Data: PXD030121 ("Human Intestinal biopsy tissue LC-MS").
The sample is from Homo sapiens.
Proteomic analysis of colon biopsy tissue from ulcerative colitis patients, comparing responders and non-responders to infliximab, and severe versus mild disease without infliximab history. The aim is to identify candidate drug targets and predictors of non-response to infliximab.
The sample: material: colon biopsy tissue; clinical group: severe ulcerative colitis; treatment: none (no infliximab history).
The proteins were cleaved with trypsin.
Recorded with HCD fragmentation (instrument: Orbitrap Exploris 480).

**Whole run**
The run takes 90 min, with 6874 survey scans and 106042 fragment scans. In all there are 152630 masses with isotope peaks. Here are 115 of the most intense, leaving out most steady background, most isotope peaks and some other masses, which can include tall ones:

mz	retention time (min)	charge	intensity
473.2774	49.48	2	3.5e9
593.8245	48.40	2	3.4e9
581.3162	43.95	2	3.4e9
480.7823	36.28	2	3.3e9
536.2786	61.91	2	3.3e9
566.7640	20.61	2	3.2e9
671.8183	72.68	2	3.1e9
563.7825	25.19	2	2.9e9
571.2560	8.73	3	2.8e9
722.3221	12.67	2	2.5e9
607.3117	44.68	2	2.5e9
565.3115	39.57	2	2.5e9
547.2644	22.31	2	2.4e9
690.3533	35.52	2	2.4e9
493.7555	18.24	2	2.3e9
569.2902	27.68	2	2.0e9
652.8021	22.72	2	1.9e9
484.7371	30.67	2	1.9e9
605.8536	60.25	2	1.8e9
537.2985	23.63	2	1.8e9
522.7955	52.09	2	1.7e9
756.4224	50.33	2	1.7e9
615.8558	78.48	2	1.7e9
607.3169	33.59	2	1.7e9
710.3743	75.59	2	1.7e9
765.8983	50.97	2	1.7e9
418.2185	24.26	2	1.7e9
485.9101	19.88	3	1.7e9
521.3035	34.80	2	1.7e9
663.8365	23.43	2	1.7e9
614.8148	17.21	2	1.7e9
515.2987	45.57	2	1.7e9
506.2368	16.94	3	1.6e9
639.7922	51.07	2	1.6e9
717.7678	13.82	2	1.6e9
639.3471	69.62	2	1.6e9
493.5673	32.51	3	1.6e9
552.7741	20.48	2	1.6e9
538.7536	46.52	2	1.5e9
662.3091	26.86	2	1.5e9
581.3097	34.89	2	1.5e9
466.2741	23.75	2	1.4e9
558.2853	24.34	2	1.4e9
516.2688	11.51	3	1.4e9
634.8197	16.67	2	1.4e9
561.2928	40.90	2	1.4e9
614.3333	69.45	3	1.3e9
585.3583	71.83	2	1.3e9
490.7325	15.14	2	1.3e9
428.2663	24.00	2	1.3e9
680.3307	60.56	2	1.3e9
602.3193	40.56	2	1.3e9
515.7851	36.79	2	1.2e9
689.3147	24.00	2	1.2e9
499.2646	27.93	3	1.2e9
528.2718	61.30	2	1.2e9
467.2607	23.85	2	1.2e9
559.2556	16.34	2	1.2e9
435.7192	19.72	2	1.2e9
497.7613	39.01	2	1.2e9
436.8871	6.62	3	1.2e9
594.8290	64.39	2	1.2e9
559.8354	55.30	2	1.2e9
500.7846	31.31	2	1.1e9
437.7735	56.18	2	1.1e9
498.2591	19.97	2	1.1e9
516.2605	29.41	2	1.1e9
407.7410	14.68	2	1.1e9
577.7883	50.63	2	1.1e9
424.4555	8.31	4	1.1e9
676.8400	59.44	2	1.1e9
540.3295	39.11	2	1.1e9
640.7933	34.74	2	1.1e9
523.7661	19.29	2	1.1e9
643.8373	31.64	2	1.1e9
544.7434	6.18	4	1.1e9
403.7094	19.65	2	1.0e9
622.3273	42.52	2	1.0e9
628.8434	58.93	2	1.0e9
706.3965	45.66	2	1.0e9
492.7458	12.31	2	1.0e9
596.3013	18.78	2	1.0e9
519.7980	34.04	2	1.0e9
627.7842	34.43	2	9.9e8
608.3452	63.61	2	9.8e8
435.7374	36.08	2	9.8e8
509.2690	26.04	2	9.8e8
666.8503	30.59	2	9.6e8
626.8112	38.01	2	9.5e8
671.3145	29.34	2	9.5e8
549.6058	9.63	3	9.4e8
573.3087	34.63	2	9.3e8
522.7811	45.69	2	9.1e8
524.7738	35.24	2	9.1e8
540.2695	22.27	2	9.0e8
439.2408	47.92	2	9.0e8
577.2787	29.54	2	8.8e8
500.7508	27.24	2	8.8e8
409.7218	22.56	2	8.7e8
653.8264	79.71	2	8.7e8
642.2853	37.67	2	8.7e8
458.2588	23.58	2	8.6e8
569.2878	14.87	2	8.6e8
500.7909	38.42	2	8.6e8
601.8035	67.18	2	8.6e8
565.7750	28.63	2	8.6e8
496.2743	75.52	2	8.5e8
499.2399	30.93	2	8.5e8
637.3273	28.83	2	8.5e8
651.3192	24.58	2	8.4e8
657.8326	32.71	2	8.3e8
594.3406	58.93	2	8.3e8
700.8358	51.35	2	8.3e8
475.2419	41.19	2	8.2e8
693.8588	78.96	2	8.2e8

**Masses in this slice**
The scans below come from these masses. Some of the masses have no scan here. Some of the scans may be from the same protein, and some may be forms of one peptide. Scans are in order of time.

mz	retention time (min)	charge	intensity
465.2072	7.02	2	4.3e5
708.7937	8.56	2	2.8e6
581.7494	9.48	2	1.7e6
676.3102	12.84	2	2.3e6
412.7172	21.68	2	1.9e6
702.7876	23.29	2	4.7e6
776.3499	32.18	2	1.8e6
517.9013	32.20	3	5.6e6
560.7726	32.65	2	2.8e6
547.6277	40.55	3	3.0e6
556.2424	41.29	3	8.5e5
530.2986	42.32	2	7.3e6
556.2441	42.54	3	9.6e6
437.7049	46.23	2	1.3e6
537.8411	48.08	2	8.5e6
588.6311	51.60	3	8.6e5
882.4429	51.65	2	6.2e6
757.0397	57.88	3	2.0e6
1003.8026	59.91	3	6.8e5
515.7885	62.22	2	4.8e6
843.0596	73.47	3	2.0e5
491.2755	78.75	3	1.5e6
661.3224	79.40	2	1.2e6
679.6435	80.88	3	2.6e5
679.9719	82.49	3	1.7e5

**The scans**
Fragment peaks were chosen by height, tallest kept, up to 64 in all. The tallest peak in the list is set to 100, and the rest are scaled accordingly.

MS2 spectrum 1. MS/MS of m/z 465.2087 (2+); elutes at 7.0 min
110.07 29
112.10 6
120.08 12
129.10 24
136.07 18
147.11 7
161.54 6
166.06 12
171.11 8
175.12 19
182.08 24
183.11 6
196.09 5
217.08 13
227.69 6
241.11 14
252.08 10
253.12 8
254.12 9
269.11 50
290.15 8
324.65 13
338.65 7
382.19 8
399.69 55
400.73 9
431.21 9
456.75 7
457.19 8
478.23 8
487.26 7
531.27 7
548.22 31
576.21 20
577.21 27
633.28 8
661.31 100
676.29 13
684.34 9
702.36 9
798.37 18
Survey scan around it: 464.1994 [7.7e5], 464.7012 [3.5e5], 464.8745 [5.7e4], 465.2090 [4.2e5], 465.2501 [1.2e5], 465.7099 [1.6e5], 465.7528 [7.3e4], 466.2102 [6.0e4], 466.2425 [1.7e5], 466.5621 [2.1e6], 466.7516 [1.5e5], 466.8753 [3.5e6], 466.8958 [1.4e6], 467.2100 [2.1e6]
Putative peptide: MHLEEDR (prob. 99%)
Peak assignments: 175.12 is y1, 290.15 is y2, 548.22 is y4, 661.31 is y5, 798.37 is y6, 399.69 is y6++, 269.11 is b2, 382.19 is b3, 241.11 is a2, 110.07 is imm H

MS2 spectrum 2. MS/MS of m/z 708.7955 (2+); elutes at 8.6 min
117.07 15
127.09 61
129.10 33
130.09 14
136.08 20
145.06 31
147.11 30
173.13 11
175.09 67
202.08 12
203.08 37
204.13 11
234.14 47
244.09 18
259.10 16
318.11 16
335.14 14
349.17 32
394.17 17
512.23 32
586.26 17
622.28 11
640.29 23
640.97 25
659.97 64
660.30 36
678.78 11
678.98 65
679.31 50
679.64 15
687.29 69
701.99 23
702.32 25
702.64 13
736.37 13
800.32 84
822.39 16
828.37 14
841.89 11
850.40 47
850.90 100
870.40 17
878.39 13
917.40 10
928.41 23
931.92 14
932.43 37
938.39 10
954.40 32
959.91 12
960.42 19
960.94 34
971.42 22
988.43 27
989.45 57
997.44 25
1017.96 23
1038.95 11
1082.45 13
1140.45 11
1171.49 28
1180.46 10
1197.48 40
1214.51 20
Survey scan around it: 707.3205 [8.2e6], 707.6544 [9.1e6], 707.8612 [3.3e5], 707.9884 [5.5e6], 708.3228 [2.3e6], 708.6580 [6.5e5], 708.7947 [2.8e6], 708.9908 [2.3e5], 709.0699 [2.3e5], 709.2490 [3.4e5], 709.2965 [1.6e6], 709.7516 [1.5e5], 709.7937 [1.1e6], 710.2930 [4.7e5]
Putative peptide: AMDQK[+43.0058]C[+57.0215]QYDSK (prob. 90%)
Peak assignments: 147.11 is y1, 234.14 is y2, 349.17 is y3, 512.23 is y4, 640.29 is y5, 800.32 is y6, 971.42 is y7, 1214.51 is y9, 203.08 is b2, 318.11 is b3, 129.10 is y1-H2O, 130.09 is y1-NH3, 622.28 is y5-H2O, 954.40 is y7-NH3, 1082.45 is y8-NH3, 1197.48 is y9-NH3, 175.09 is a2, 136.08 is imm Y

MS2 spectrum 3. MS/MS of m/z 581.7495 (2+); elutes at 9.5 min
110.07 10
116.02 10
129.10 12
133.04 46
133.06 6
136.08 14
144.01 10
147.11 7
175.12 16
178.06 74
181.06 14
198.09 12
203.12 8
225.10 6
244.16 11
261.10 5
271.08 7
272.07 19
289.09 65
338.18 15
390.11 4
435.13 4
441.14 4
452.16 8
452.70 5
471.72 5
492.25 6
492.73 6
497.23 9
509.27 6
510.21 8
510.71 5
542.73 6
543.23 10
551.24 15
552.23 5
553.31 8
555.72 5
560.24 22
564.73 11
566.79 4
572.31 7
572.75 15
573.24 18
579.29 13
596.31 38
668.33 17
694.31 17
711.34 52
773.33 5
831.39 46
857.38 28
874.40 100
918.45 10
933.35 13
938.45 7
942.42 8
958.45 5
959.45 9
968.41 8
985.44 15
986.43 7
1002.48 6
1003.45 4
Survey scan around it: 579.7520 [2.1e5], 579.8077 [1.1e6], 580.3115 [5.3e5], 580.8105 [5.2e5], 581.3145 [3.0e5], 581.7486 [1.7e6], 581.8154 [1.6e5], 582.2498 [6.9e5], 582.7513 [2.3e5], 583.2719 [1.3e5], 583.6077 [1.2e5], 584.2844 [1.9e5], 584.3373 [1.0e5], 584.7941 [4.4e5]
Putative peptide: C[+57.0215]QYDSK[+43.0058]YR (prob. 90%)
Peak assignments: 175.12 is y1, 338.18 is y2, 596.31 is y4, 711.34 is y5, 874.40 is y6, 289.09 is b2, 452.16 is b3, 492.25 is y3-NH3, 579.29 is y4-NH3, 694.31 is y5-NH3, 857.38 is y6-NH3, 985.44 is y7-NH3, 492.73 is y7-H2O++, 271.08 is b2-H2O, 272.07 is b2-NH3, 435.13 is b3-NH3, 133.04 is a1, 261.10 is a2, 572.75 is precursor-H2O++, 573.24 is precursor-NH3++, 136.08 is imm Y

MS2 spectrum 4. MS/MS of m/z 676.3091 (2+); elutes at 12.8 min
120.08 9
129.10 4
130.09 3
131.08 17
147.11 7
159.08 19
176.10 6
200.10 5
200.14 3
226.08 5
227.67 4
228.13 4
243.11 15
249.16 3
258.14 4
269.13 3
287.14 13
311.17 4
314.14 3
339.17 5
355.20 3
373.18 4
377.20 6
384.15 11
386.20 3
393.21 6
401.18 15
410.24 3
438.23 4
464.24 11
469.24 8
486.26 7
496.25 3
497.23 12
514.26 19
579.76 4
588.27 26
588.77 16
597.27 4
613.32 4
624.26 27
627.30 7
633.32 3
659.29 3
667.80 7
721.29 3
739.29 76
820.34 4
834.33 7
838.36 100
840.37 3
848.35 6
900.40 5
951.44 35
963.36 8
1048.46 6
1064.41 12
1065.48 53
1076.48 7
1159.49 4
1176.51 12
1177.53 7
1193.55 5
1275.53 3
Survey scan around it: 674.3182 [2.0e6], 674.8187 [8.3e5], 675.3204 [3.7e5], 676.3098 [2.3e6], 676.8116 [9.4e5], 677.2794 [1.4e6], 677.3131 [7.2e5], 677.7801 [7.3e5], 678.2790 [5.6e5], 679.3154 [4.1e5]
Putative peptide: SAQNLVDC[+57.0215]STEK (prob. 99%)
Peak assignments: 147.11 is y1, 377.20 is y3, 464.24 is y4, 624.26 is y5, 739.29 is y6, 838.36 is y7, 951.44 is y8, 1065.48 is y9, 1193.55 is y10, 159.08 is b2, 287.14 is b3, 401.18 is b4, 514.26 is b5, 613.32 is b6, 1076.48 is b10, 129.10 is y1-H2O, 130.09 is y1-NH3, 258.14 is y2-H2O, 820.34 is y7-H2O, 1048.46 is y9-NH3, 1176.51 is y10-NH3, 588.27 is y10-H2O++, 588.77 is y10-NH3++, 269.13 is b3-H2O, 384.15 is b4-NH3, 496.25 is b5-H2O, 497.23 is b5-NH3, 131.08 is a2, 373.18 is a4, 486.26 is a5, 667.80 is precursor-NH3++, 200.10 is internal AQ, 200.14 is internal NL-CO, 228.13 is internal NL, 243.11 is internal QN, 314.14 is internal AQN

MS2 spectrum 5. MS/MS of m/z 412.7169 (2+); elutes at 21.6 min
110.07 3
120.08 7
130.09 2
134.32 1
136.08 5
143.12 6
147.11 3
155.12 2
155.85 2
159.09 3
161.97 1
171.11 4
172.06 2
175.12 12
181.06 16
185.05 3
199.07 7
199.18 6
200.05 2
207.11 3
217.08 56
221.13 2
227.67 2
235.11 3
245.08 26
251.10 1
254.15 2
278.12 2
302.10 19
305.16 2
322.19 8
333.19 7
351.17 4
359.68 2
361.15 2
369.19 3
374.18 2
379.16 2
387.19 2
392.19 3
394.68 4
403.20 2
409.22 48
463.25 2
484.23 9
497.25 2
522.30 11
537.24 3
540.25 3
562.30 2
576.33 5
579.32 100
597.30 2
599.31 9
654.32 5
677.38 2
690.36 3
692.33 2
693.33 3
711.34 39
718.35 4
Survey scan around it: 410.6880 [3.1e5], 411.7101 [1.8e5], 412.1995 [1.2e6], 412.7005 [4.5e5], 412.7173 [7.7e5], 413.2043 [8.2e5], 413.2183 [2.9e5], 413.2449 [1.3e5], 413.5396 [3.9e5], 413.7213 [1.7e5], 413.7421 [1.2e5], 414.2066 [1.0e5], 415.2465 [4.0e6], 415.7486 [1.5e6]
Putative peptide: IGGTYWK (prob. 95%)
Peak assignments: 147.11 is y1, 333.19 is y2, 597.30 is y4, 654.32 is y5, 711.34 is y6, 171.11 is b2, 130.09 is y1-NH3, 693.33 is y6-H2O, 143.12 is a2, 136.08 is imm Y, 159.09 is imm W

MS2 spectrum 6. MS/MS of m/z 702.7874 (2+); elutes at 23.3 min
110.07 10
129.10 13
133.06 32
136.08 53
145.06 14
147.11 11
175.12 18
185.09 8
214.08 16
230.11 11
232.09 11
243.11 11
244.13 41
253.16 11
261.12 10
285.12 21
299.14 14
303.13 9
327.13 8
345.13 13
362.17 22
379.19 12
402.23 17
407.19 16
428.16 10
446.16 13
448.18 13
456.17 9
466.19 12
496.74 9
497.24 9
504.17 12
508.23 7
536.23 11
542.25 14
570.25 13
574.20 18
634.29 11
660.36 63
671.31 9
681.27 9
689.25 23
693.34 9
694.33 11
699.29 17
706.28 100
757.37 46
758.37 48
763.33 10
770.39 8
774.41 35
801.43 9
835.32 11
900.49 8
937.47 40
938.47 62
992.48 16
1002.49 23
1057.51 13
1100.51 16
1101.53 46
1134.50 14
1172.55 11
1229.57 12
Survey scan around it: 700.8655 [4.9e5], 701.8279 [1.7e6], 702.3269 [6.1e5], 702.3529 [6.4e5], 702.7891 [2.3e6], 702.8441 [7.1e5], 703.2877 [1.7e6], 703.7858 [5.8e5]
Putative peptide: SGVYYEPSC[+57.0215]TQN (prob. 99%)
Peak assignments: 133.06 is y1, 261.12 is y2, 362.17 is y3, 706.28 is y6, 835.32 is y7, 145.06 is b2, 244.13 is b3, 407.19 is b4, 570.25 is b5, 699.29 is b6, 243.11 is y2-H2O, 689.25 is y6-NH3, 379.19 is a4, 542.25 is a5, 446.16 is internal PSC[+57.0215]T, 456.17 is internal YYE, 136.08 is imm Y

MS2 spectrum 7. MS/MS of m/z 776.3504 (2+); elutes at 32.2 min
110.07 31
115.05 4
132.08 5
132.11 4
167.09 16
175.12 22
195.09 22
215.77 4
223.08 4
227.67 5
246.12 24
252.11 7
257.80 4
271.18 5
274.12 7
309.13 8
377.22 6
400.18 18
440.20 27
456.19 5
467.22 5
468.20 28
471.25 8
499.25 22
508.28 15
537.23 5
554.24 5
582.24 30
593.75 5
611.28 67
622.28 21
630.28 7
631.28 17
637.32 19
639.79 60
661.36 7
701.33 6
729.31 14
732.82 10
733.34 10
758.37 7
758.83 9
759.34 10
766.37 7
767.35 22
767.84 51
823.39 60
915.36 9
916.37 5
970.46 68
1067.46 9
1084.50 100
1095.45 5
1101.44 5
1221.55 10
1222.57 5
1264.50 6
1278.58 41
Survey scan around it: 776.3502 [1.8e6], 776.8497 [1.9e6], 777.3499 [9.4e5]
Putative peptide: SWGHNFGEEGYIR (prob. 99%)
Peak assignments: 175.12 is y1, 508.28 is y4, 637.32 is y5, 766.37 is y6, 823.39 is y7, 970.46 is y8, 1084.50 is y9, 1221.55 is y10, 611.28 is y10++, 1278.58 is y11, 639.79 is y11++, 732.82 is y12++, 274.12 is b2, 468.20 is b4, 582.24 is b5, 729.31 is b6, 915.36 is b8, 1101.44 is b10, 1264.50 is b11, 271.18 is y2-NH3, 1067.46 is y9-NH3, 631.28 is y11-NH3++, 246.12 is a2, 440.20 is a4, 554.24 is a5, 767.35 is precursor-H2O++, 767.84 is precursor-NH3++, 167.09 is internal GH-CO, 195.09 is internal GH, 252.11 is internal HN, 309.13 is internal GHN, 110.07 is imm H

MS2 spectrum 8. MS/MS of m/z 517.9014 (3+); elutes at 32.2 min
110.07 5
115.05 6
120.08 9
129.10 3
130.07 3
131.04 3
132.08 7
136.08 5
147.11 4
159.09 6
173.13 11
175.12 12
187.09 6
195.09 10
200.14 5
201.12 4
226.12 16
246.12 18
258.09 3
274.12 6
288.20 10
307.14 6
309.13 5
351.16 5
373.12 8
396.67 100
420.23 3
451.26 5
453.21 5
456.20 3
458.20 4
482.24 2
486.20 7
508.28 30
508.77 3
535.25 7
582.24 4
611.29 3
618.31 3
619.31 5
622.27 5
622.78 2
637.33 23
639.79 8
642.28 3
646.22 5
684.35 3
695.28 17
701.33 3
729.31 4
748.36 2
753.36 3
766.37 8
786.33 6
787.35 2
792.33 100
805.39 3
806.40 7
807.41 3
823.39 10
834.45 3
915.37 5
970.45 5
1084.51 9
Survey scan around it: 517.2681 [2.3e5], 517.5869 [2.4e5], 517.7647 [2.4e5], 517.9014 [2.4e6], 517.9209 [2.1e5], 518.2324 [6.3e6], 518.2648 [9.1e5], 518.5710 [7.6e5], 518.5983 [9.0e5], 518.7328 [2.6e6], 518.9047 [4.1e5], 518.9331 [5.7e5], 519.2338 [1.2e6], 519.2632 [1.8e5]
The same neutral mass as scan 7, at another charge and at about the same time. The peaks in common include scan 7's y4, y5, y6, y7, y8, y9, y10++ and y11++.
Putative peptide: SWGHNFGEEGYIR (prob. 99%)
Peak assignments: 175.12 is y1, 288.20 is y2, 451.26 is y3, 508.28 is y4, 637.33 is y5, 766.37 is y6, 823.39 is y7, 970.45 is y8, 1084.51 is y9, 611.29 is y10++, 639.79 is y11++, 274.12 is b2, 582.24 is b5, 729.31 is b6, 786.33 is b7, 915.37 is b8, 619.31 is y5-H2O, 748.36 is y6-H2O, 805.39 is y7-H2O, 246.12 is a2, 309.13 is internal GHN, 456.20 is internal GHNF, 110.07 is imm H, 120.08 is imm F, 136.08 is imm Y, 159.09 is imm W

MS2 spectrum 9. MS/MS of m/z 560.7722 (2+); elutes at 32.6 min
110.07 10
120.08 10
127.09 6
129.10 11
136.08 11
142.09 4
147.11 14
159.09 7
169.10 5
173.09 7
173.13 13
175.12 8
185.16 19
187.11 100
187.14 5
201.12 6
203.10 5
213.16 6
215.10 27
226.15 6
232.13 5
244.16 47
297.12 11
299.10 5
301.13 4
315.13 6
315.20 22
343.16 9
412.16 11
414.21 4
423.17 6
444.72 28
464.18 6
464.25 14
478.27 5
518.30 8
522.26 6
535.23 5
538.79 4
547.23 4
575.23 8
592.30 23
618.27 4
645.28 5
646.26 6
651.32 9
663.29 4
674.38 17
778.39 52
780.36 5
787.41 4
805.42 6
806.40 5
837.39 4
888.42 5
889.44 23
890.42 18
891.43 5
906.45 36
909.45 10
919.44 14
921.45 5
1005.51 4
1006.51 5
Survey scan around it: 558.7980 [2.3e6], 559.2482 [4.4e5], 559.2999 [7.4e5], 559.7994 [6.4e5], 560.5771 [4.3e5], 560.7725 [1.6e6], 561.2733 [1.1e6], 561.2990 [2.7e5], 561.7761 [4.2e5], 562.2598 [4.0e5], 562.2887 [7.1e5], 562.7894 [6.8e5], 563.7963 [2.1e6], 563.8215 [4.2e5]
Putative peptide: DVQWNYAPK (prob. 99%)
Peak assignments: 147.11 is y1, 244.16 is y2, 315.20 is y3, 478.27 is y4, 592.30 is y5, 778.39 is y6, 906.45 is y7, 1005.51 is y8, 215.10 is b2, 343.16 is b3, 129.10 is y1-H2O, 226.15 is y2-H2O, 187.11 is a2, 169.10 is internal AP, 301.13 is internal WN, 414.21 is internal VQW, 136.08 is imm Y, 159.09 is imm W, 1006.51 is y8 M+1

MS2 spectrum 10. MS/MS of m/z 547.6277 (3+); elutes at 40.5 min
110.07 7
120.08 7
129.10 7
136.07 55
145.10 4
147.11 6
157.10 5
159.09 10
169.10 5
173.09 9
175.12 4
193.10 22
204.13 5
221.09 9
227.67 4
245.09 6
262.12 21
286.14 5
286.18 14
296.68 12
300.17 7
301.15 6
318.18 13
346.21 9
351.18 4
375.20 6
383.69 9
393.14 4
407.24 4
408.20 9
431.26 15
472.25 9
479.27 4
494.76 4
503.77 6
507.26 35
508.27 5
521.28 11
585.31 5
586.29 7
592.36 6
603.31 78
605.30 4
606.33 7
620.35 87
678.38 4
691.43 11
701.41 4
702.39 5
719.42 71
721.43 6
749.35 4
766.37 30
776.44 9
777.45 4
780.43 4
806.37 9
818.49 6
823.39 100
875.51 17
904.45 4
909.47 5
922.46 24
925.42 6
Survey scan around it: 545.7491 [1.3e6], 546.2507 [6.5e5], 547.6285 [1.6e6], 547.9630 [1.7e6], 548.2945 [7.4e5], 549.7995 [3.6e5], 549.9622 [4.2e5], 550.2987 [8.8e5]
Putative peptide: VNHGVLVVGYGDLNGK (prob. 99%)
Peak assignments: 147.11 is y1, 204.13 is y2, 318.18 is y3, 431.26 is y4, 603.31 is y6, 766.37 is y7, 383.69 is y7++, 823.39 is y8, 922.46 is y9, 351.18 is b3, 408.20 is b4, 507.26 is b5, 620.35 is b6, 719.42 is b7, 818.49 is b8, 875.51 is b9, 129.10 is y1-H2O, 301.15 is y3-NH3, 749.35 is y7-NH3, 806.37 is y8-NH3, 904.45 is y9-H2O, 701.41 is b7-H2O, 702.39 is b7-NH3, 479.27 is a5, 691.43 is a7, 157.10 is internal GV, 193.10 is internal GY-CO, 221.09 is internal GY, 286.14 is internal GDL, 393.14 is internal GYGD, 407.24 is internal HGVL, 110.07 is imm H, 136.07 is imm Y

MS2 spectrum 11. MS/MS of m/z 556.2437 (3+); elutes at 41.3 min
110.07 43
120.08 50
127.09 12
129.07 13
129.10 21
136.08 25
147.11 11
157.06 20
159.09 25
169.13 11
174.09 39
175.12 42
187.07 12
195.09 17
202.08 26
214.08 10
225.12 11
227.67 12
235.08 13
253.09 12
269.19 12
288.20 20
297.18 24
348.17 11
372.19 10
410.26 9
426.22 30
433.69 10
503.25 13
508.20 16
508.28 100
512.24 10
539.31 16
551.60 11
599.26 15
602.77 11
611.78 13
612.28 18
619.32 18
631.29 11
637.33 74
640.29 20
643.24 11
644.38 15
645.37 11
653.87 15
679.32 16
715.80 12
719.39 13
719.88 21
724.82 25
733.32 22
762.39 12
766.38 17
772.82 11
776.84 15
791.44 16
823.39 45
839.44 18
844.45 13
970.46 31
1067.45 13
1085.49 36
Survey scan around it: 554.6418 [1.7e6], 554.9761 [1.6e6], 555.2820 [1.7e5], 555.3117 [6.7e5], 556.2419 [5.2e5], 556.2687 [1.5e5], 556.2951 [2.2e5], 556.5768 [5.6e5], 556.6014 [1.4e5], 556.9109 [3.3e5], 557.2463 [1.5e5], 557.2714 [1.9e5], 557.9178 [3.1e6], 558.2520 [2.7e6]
Relative to scan 7, this peptide measures about 115.02 Da heavier. Recurring here: scan 7's y1, y4, y5, y6, y7 and y8.
Putative peptide: NSWGHN[+0.9840]FGEEGYIR (prob. 99%)
Peak assignments: 175.12 is y1, 288.20 is y2, 508.28 is y4, 637.33 is y5, 766.38 is y6, 823.39 is y7, 970.46 is y8, 1085.49 is y9, 611.78 is y10++, 640.29 is y11++, 733.32 is y12++, 776.84 is y13++, 202.08 is b2, 619.32 is y5-H2O, 602.77 is y10-H2O++, 631.29 is y11-H2O++, 174.09 is a2, 187.07 is internal GE, 195.09 is internal GH, 253.09 is internal HN[+0.9840], 110.07 is imm H, 120.08 is imm F, 136.08 is imm Y, 159.09 is imm W, 612.28 is y10++ M+1

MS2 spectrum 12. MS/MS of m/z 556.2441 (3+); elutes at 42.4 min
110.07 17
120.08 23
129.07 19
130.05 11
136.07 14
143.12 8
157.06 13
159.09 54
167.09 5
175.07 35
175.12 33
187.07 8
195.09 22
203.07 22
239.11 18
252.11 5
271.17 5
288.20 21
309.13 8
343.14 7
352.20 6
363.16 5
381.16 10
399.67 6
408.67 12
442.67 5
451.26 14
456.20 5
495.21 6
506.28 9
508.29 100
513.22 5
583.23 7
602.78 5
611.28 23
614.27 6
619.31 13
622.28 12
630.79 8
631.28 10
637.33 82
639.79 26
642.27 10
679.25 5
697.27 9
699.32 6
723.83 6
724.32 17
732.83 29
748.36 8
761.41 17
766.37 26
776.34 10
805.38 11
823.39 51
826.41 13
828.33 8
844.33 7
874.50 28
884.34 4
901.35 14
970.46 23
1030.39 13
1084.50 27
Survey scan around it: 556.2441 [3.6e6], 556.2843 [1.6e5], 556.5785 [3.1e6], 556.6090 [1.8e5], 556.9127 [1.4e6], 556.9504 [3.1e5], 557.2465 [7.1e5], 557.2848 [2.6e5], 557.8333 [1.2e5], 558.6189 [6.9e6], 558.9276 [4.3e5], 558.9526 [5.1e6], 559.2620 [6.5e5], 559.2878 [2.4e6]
Same precursor as scan 11. A modification may sit on another residue here, which would move the fragments between the two sites. Shared peaks include that scan's y1, y2, y4, y5, y6, y7 and y8.
Putative peptide: N[+0.9840]SWGHNFGEEGYIR (prob. 98%)
Peak assignments: 175.12 is y1, 288.20 is y2, 451.26 is y3, 508.29 is y4, 637.33 is y5, 766.37 is y6, 823.39 is y7, 970.46 is y8, 1084.50 is y9, 611.28 is y10++, 639.79 is y11++, 732.83 is y12++, 776.34 is y13++, 203.07 is b2, 583.23 is b5, 697.27 is b6, 844.33 is b7, 901.35 is b8, 1030.39 is b9, 271.17 is y2-NH3, 619.31 is y5-H2O, 748.36 is y6-H2O, 805.38 is y7-H2O, 630.79 is y11-H2O++, 631.28 is y11-NH3++, 723.83 is y12-H2O++, 724.32 is y12-NH3++, 679.25 is b6-H2O, 175.07 is a2, 167.09 is internal GH-CO, 195.09 is internal GH, 252.11 is internal HN, 309.13 is internal GHN, 381.16 is internal WGH, 456.20 is internal GHNF, 495.21 is internal WGHN, 110.07 is imm H, 120.08 is imm F, 136.07 is imm Y, 159.09 is imm W

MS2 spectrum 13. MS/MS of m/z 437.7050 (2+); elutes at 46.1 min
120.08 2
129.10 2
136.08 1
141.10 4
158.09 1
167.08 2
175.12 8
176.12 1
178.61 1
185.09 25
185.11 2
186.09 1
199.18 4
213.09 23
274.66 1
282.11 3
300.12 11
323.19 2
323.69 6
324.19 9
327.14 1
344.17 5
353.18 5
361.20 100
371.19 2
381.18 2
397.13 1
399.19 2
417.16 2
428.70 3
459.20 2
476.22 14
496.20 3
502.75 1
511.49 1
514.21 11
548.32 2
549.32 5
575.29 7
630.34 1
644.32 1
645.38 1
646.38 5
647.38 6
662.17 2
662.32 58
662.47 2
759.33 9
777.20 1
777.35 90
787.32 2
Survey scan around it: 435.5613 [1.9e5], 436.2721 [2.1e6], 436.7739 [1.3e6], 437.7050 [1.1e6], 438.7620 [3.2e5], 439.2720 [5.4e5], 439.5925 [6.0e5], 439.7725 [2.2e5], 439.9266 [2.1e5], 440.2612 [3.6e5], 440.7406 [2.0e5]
Putative peptide: PDSVDWR (prob. 99%)
Peak assignments: 175.12 is y1, 361.20 is y2, 476.22 is y3, 575.29 is y4, 662.32 is y5, 777.35 is y6, 213.09 is b2, 300.12 is b3, 399.19 is b4, 514.21 is b5, 158.09 is y1-NH3, 344.17 is y2-NH3, 644.32 is y5-H2O, 759.33 is y6-H2O, 282.11 is b3-H2O, 381.18 is b4-H2O, 496.20 is b5-H2O, 185.09 is a2, 371.19 is a4, 428.70 is precursor-H2O++, 186.09 is a2 M+1

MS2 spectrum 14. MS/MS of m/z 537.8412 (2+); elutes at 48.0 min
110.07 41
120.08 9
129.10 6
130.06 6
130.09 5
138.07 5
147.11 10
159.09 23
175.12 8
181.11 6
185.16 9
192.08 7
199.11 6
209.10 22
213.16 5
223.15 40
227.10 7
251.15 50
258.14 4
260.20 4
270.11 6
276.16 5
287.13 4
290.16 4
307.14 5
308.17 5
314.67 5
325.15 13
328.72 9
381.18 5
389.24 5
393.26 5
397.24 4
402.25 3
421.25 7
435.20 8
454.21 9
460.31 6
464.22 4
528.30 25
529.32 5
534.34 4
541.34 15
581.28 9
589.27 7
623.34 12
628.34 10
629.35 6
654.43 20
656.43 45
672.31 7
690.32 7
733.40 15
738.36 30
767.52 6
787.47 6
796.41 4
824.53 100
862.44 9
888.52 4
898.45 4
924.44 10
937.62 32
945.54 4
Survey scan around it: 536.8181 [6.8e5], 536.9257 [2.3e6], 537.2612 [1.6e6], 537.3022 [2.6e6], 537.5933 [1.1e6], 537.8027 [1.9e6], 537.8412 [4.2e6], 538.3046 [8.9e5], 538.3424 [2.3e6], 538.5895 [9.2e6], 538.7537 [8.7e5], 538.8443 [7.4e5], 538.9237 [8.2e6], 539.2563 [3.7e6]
Putative peptide: HLGILGPVIR (prob. 99%)
Peak assignments: 175.12 is y1, 541.34 is y5, 654.43 is y6, 824.53 is y8, 937.62 is y9, 251.15 is b2, 308.17 is b3, 421.25 is b4, 534.34 is b5, 290.16 is b3-H2O, 223.15 is a2, 393.26 is a4, 185.16 is internal VI-CO, 213.16 is internal VI, 110.07 is imm H
Probably co-isolated: AHPEPGTWDSFLEK [z=3] - 147.11 is y1, 209.10 is b2, 276.16 is y2, 389.24 is y3, 435.20 is b4, 589.27 is b6, 623.34 is y5, 690.32 is b7, 738.36 is y6, 924.44 is y7

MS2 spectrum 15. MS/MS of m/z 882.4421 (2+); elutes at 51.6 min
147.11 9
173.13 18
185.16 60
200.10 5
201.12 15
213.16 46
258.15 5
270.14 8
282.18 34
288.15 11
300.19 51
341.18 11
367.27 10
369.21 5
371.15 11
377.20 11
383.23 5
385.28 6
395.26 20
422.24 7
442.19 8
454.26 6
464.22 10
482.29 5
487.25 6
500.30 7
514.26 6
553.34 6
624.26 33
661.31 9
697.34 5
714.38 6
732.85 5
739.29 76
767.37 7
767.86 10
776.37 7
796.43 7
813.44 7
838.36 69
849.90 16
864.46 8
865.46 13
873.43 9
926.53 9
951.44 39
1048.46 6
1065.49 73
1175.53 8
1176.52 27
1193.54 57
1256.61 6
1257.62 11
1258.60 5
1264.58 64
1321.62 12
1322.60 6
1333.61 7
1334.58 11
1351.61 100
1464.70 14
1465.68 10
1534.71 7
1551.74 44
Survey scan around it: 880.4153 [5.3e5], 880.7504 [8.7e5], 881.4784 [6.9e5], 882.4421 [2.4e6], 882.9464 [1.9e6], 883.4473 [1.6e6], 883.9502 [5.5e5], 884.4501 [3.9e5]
Against scan 4, the neutral mass is about 412.27 Da heavier. Shared peaks include that scan's y1, y3, y5, y6, y7, y8, y9 and y10. Shifted by that mass: that scan's b4 to 813.44 (b8 here), b5 to 926.53 (b9 here).
Putative peptide: LVSLSAQNLVDC[+57.0215]STEK (prob. 99%)
Peak assignments: 147.11 is y1, 377.20 is y3, 624.26 is y5, 739.29 is y6, 838.36 is y7, 951.44 is y8, 1065.49 is y9, 1193.54 is y10, 1264.58 is y11, 1351.61 is y12, 1464.70 is y13, 732.85 is y13++, 1551.74 is y14, 776.37 is y14++, 213.16 is b2, 300.19 is b3, 500.30 is b5, 813.44 is b8, 926.53 is b9, 258.15 is y2-H2O, 1048.46 is y9-NH3, 1175.53 is y10-H2O, 1176.52 is y10-NH3, 1334.58 is y12-NH3, 767.86 is y14-NH3++, 282.18 is b3-H2O, 395.26 is b4-H2O, 482.29 is b5-H2O, 553.34 is b6-H2O, 185.16 is a2, 173.13 is internal SL-CO, 200.10 is internal AQ, 201.12 is internal SL, 270.14 is internal SLS-H2O, 288.15 is internal SLS

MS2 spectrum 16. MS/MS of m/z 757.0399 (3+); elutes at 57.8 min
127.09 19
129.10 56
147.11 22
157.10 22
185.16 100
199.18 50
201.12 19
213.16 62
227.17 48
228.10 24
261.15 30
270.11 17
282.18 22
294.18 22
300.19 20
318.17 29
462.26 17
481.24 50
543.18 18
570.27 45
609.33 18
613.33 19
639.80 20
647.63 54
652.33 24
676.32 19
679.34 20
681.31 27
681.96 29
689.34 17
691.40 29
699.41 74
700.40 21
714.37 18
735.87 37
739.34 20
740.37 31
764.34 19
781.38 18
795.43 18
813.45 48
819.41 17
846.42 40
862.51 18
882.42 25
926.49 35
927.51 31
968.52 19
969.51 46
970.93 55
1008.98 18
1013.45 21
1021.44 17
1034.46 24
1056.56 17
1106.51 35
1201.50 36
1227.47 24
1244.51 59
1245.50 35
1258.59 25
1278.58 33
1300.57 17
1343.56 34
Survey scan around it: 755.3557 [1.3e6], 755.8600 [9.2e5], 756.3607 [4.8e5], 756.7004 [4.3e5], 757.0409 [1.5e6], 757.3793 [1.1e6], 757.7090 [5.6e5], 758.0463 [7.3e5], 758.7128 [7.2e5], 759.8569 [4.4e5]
Against scan 15, this peptide measures about 505.23 Da heavier. Shared peaks include that scan's b2, b3, b8 and y1. Moved by the same mass: that scan's y3 to 882.42 (y7 here), y6 to 1244.51 (y10 here), y7 to 1343.56 (y11 here).
Putative peptide: LVSLSAQNLVDC[+57.0215]STEK[+43.0058]YGNK (prob. 90%)
Peak assignments: 147.11 is y1, 261.15 is y2, 318.17 is y3, 481.24 is y4, 652.33 is y5, 781.38 is y6, 882.42 is y7, 1244.51 is y10, 1343.56 is y11, 213.16 is b2, 300.19 is b3, 699.41 is b7, 813.45 is b8, 129.10 is y1-H2O, 1227.47 is y10-NH3, 282.18 is b3-H2O, 795.43 is b8-H2O, 185.16 is a2

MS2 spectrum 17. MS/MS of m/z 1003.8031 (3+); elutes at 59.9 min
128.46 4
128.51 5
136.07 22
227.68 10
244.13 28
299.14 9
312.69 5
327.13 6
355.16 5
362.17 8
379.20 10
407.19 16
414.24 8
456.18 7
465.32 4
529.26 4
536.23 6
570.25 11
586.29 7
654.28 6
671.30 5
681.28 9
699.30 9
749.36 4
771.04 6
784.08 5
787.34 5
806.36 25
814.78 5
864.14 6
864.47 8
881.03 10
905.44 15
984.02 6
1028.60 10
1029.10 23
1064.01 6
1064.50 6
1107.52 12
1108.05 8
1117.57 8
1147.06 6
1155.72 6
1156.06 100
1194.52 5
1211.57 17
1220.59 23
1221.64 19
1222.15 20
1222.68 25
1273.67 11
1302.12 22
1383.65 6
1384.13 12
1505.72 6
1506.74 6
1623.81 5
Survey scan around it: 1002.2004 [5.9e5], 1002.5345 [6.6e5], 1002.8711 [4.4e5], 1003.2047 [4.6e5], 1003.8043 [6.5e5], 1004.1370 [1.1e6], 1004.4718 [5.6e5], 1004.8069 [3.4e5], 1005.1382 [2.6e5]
Against scan 6, the neutral mass is about 1604.83 Da heavier. The peaks in common include scan 6's b3, b4, b5 and b6.
Putative peptide: SGVYYEPSC[+57.0215]TQNVNHGVLVVGYGDLN[-17.0265]GK (prob. 70%)
Peak assignments: 414.24 is y4, 529.26 is y5, 586.29 is y6, 749.36 is y7, 806.36 is y8, 905.44 is y9, 1117.57 is y11, 1273.67 is y13, 984.02 is y19++, 1064.01 is y20++, 1107.52 is y21++, 1156.06 is y22++, 1220.59 is y23++, 1302.12 is y24++, 1383.65 is y25++, 244.13 is b3, 407.19 is b4, 570.25 is b5, 699.30 is b6, 1506.74 is y15-H2O, 1147.06 is y22-H2O++, 1211.57 is y23-H2O++, 681.28 is b6-H2O, 379.20 is a4, 671.30 is a6, 299.14 is internal YY-CO, 327.13 is internal YY, 456.18 is internal YYE, 136.07 is imm Y

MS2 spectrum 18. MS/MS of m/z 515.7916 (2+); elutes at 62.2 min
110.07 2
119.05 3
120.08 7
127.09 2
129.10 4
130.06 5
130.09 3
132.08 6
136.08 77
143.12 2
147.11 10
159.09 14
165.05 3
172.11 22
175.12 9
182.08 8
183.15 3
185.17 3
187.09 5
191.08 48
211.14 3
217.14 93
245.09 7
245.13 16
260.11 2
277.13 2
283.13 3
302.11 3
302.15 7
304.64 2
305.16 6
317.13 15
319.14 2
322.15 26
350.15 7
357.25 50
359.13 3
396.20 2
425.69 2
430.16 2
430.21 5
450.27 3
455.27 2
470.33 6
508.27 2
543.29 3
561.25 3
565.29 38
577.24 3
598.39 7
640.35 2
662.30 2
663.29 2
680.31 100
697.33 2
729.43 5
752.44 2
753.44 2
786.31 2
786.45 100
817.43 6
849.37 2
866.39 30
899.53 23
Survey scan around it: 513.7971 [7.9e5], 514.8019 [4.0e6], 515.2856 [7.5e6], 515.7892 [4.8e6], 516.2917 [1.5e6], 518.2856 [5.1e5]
Putative peptide: MLGMQIPIK (prob. 99%)
Peak assignments: 147.11 is y1, 357.25 is y3, 470.33 is y4, 598.39 is y5, 729.43 is y6, 786.45 is y7, 899.53 is y8, 450.27 is y8++, 245.13 is b2, 302.15 is b3, 561.25 is b5, 129.10 is y1-H2O, 130.09 is y1-NH3, 217.14 is a2, 317.13 is internal GMQ, 430.21 is internal LGMQ
Probably co-isolated: YWDGWFR [z=2] - 175.12 is y1, 350.15 is b2, 508.27 is y3, 565.29 is y4, 680.31 is y5, 866.39 is y6

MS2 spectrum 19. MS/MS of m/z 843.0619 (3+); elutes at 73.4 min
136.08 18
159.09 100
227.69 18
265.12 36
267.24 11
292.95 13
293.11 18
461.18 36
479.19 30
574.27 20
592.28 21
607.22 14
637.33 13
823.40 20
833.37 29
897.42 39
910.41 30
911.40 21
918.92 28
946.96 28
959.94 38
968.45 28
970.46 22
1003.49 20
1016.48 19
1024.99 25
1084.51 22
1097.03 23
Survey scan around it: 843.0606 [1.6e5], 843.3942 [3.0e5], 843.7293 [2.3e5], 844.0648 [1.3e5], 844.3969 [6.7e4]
Putative peptide: EYWLVK[+43.0058]NSWGHNFGEEGYIR (prob. 35%)
Peak assignments: 637.33 is y5, 823.40 is y7, 970.46 is y8, 1084.51 is y9, 833.37 is y14++, 918.92 is y15++, 968.45 is y16++, 1024.99 is y17++, 293.11 is b2, 479.19 is b3, 592.28 is b4, 910.41 is y15-NH3++, 959.94 is y16-NH3++, 1016.48 is y17-NH3++, 461.18 is b3-H2O, 574.27 is b4-H2O, 265.12 is a2, 136.08 is imm Y, 159.09 is imm W

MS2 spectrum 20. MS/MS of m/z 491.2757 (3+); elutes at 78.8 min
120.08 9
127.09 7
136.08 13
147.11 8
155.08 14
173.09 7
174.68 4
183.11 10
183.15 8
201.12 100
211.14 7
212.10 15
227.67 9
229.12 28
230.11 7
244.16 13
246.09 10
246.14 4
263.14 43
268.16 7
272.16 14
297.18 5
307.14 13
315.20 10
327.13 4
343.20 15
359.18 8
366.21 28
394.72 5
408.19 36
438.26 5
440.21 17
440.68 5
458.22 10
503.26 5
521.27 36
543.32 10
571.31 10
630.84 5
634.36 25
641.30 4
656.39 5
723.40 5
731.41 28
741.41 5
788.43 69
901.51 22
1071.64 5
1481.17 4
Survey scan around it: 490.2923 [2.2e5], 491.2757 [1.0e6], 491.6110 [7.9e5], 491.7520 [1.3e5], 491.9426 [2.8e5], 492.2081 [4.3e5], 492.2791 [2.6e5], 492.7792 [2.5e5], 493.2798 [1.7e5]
Putative peptide: DIATGLIGPLITC[+57.0215]K (prob. 99%)
Peak assignments: 147.11 is y1, 307.14 is y2, 408.19 is y3, 521.27 is y4, 634.36 is y5, 731.41 is y6, 366.21 is y6++, 788.43 is y7, 394.72 is y7++, 901.51 is y8, 229.12 is b2, 458.22 is b5, 571.31 is b6, 741.41 is b8, 503.26 is y4-H2O, 440.21 is b5-H2O, 723.40 is b8-H2O, 201.12 is a2, 272.16 is a3, 543.32 is a6, 127.09 is internal GP-CO, 155.08 is internal GP, 173.09 is internal AT, 183.15 is internal PL-CO, 211.14 is internal PL, 212.10 is internal ATG-H2O, 230.11 is internal ATG, 268.16 is internal IGP, 343.20 is internal IATG

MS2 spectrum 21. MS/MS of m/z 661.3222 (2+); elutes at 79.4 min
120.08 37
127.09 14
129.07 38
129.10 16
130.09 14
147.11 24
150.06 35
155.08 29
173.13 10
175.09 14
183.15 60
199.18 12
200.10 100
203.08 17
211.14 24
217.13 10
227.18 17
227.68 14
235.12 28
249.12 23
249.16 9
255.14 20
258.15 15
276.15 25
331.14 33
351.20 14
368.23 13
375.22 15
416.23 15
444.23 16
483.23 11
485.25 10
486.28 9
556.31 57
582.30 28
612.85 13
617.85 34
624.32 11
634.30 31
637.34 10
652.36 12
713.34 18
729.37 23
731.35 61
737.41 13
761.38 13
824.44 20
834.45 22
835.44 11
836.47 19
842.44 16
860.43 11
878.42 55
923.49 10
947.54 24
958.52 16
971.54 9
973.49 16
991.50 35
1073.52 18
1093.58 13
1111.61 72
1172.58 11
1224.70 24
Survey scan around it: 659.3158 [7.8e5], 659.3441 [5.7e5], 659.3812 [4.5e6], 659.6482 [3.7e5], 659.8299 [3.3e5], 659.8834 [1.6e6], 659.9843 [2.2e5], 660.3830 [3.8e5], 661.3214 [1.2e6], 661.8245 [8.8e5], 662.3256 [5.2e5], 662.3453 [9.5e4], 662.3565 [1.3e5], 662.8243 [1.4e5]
Putative peptide: GAAMLFPHTFVM (prob. 99%)
Peak assignments: 150.06 is y1, 249.12 is y2, 634.30 is y5, 731.35 is y6, 878.42 is y7, 991.50 is y8, 129.07 is b2, 200.10 is b3, 331.14 is b4, 444.23 is b5, 1073.52 is b10, 1172.58 is b11, 713.34 is y6-H2O, 973.49 is y8-H2O, 416.23 is a5, 483.23 is internal FPHT, 485.25 is internal HTFV, 582.30 is internal PHTFV, 120.08 is imm F

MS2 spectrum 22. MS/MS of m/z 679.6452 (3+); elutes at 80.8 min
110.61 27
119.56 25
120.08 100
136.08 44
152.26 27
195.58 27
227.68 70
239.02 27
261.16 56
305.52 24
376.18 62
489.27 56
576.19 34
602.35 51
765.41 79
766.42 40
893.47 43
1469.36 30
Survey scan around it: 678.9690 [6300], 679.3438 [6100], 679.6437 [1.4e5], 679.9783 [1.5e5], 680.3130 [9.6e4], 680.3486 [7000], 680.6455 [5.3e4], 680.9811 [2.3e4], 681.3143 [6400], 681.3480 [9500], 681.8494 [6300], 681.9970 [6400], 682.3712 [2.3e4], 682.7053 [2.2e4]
Putative peptide: GC[+57.0215]NGGFMTTAFQYIIDNK (prob. 90%)
Peak assignments: 261.16 is y2, 376.18 is y3, 489.27 is y4, 602.35 is y5, 765.41 is y6, 893.47 is y7, 576.19 is b6-NH3, 120.08 is imm F, 136.08 is imm Y

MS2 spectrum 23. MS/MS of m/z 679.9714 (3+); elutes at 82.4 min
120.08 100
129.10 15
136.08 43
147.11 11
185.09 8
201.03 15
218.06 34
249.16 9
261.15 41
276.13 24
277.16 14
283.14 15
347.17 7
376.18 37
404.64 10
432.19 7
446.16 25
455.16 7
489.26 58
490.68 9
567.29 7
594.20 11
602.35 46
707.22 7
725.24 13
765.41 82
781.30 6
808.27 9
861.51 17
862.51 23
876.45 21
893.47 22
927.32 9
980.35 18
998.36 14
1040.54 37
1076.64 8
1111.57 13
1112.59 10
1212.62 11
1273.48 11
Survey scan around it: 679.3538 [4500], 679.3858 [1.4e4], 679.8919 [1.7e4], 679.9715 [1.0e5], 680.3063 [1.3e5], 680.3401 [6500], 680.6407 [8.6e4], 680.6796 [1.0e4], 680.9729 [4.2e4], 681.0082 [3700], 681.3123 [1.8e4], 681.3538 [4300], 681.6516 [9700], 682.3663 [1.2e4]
Against scan 22, the neutral mass is about 0.98 Da heavier. Shared peaks include scan 22's y2, y3, y4, y5, y6 and y7.
Putative peptide: GC[+57.0215]N[+0.9840]GGFMTTAFQYIIDNK (prob. 90%)
Peak assignments: 147.11 is y1, 261.15 is y2, 376.18 is y3, 489.26 is y4, 602.35 is y5, 765.41 is y6, 893.47 is y7, 1040.54 is y8, 1111.57 is y9, 1212.62 is y10, 218.06 is b2, 594.20 is b6, 725.24 is b7, 927.32 is b9, 998.36 is b10, 1273.48 is b12, 129.10 is y1-H2O, 876.45 is y7-NH3, 707.22 is b7-H2O, 808.27 is b8-H2O, 980.35 is b10-H2O, 249.16 is internal YI-CO, 276.13 is internal FQ, 277.16 is internal YI, 347.17 is internal AFQ, 120.08 is imm F, 136.08 is imm Y

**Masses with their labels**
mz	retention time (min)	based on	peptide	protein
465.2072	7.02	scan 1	MHLEEDR	HEPH
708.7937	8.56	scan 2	AMDQK[+43.0058]C[+57.0215]QYDSK	CTSS
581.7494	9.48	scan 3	C[+57.0215]QYDSK[+43.0058]YR	CTSS
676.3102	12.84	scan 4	SAQNLVDC[+57.0215]STEK	CTSS
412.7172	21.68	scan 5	IGGTYWK	HEPH
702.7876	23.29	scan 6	SGVYYEPSC[+57.0215]TQN	CTSS
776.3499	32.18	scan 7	SWGHNFGEEGYIR	CTSS
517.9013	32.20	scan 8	SWGHNFGEEGYIR	CTSS
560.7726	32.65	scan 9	DVQWNYAPK	HEPH
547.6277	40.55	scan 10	VNHGVLVVGYGDLNGK	CTSS
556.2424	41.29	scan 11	NSWGHN[+0.9840]FGEEGYIR	CTSS
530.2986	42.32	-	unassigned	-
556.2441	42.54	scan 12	N[+0.9840]SWGHNFGEEGYIR	CTSS
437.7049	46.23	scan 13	PDSVDWR	CTSS
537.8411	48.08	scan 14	HLGILGPVIR	HEPH
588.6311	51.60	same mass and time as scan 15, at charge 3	LVSLSAQNLVDC[+57.0215]STEK	CTSS
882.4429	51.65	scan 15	LVSLSAQNLVDC[+57.0215]STEK	CTSS
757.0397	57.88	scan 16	LVSLSAQNLVDC[+57.0215]STEK[+43.0058]YGNK	CTSS
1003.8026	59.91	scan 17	SGVYYEPSC[+57.0215]TQNVNHGVLVVGYGDLN[-17.0265]GK (uncertain)	CTSS, if the peptide is right
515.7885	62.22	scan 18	MLGMQIPIK	HEPH
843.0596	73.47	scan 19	EYWLVK[+43.0058]NSWGHNFGEEGYIR (only a guess)	CTSS, if the peptide is right
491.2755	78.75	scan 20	DIATGLIGPLITC[+57.0215]K	HEPH
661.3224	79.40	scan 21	GAAMLFPHTFVM	HEPH
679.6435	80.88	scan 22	GC[+57.0215]NGGFMTTAFQYIIDNK	CTSS
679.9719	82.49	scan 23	GC[+57.0215]N[+0.9840]GGFMTTAFQYIIDNK	CTSS

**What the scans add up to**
- Scans 1, 5, 9, 14, 18, 20 and 21: 7 peptides of Hephaestin (HEPH, Q9BQS7). These scans cover residues 34-42, 194-207, 424-430, 445-461, 673-684 and 1095-1103 of its 1158 residues.
- Scans 2, 3, 4, 6, 7, 8, 10, 11, 12, 13, 15, 16, 22 and 23: 11 peptides of Cathepsin S (CTSS, P25774). These scans cover residues 116-122, 159-196, 208-220, 264-291 and 298-311 of its 331 residues. Scans 17 and 19 may belong here too.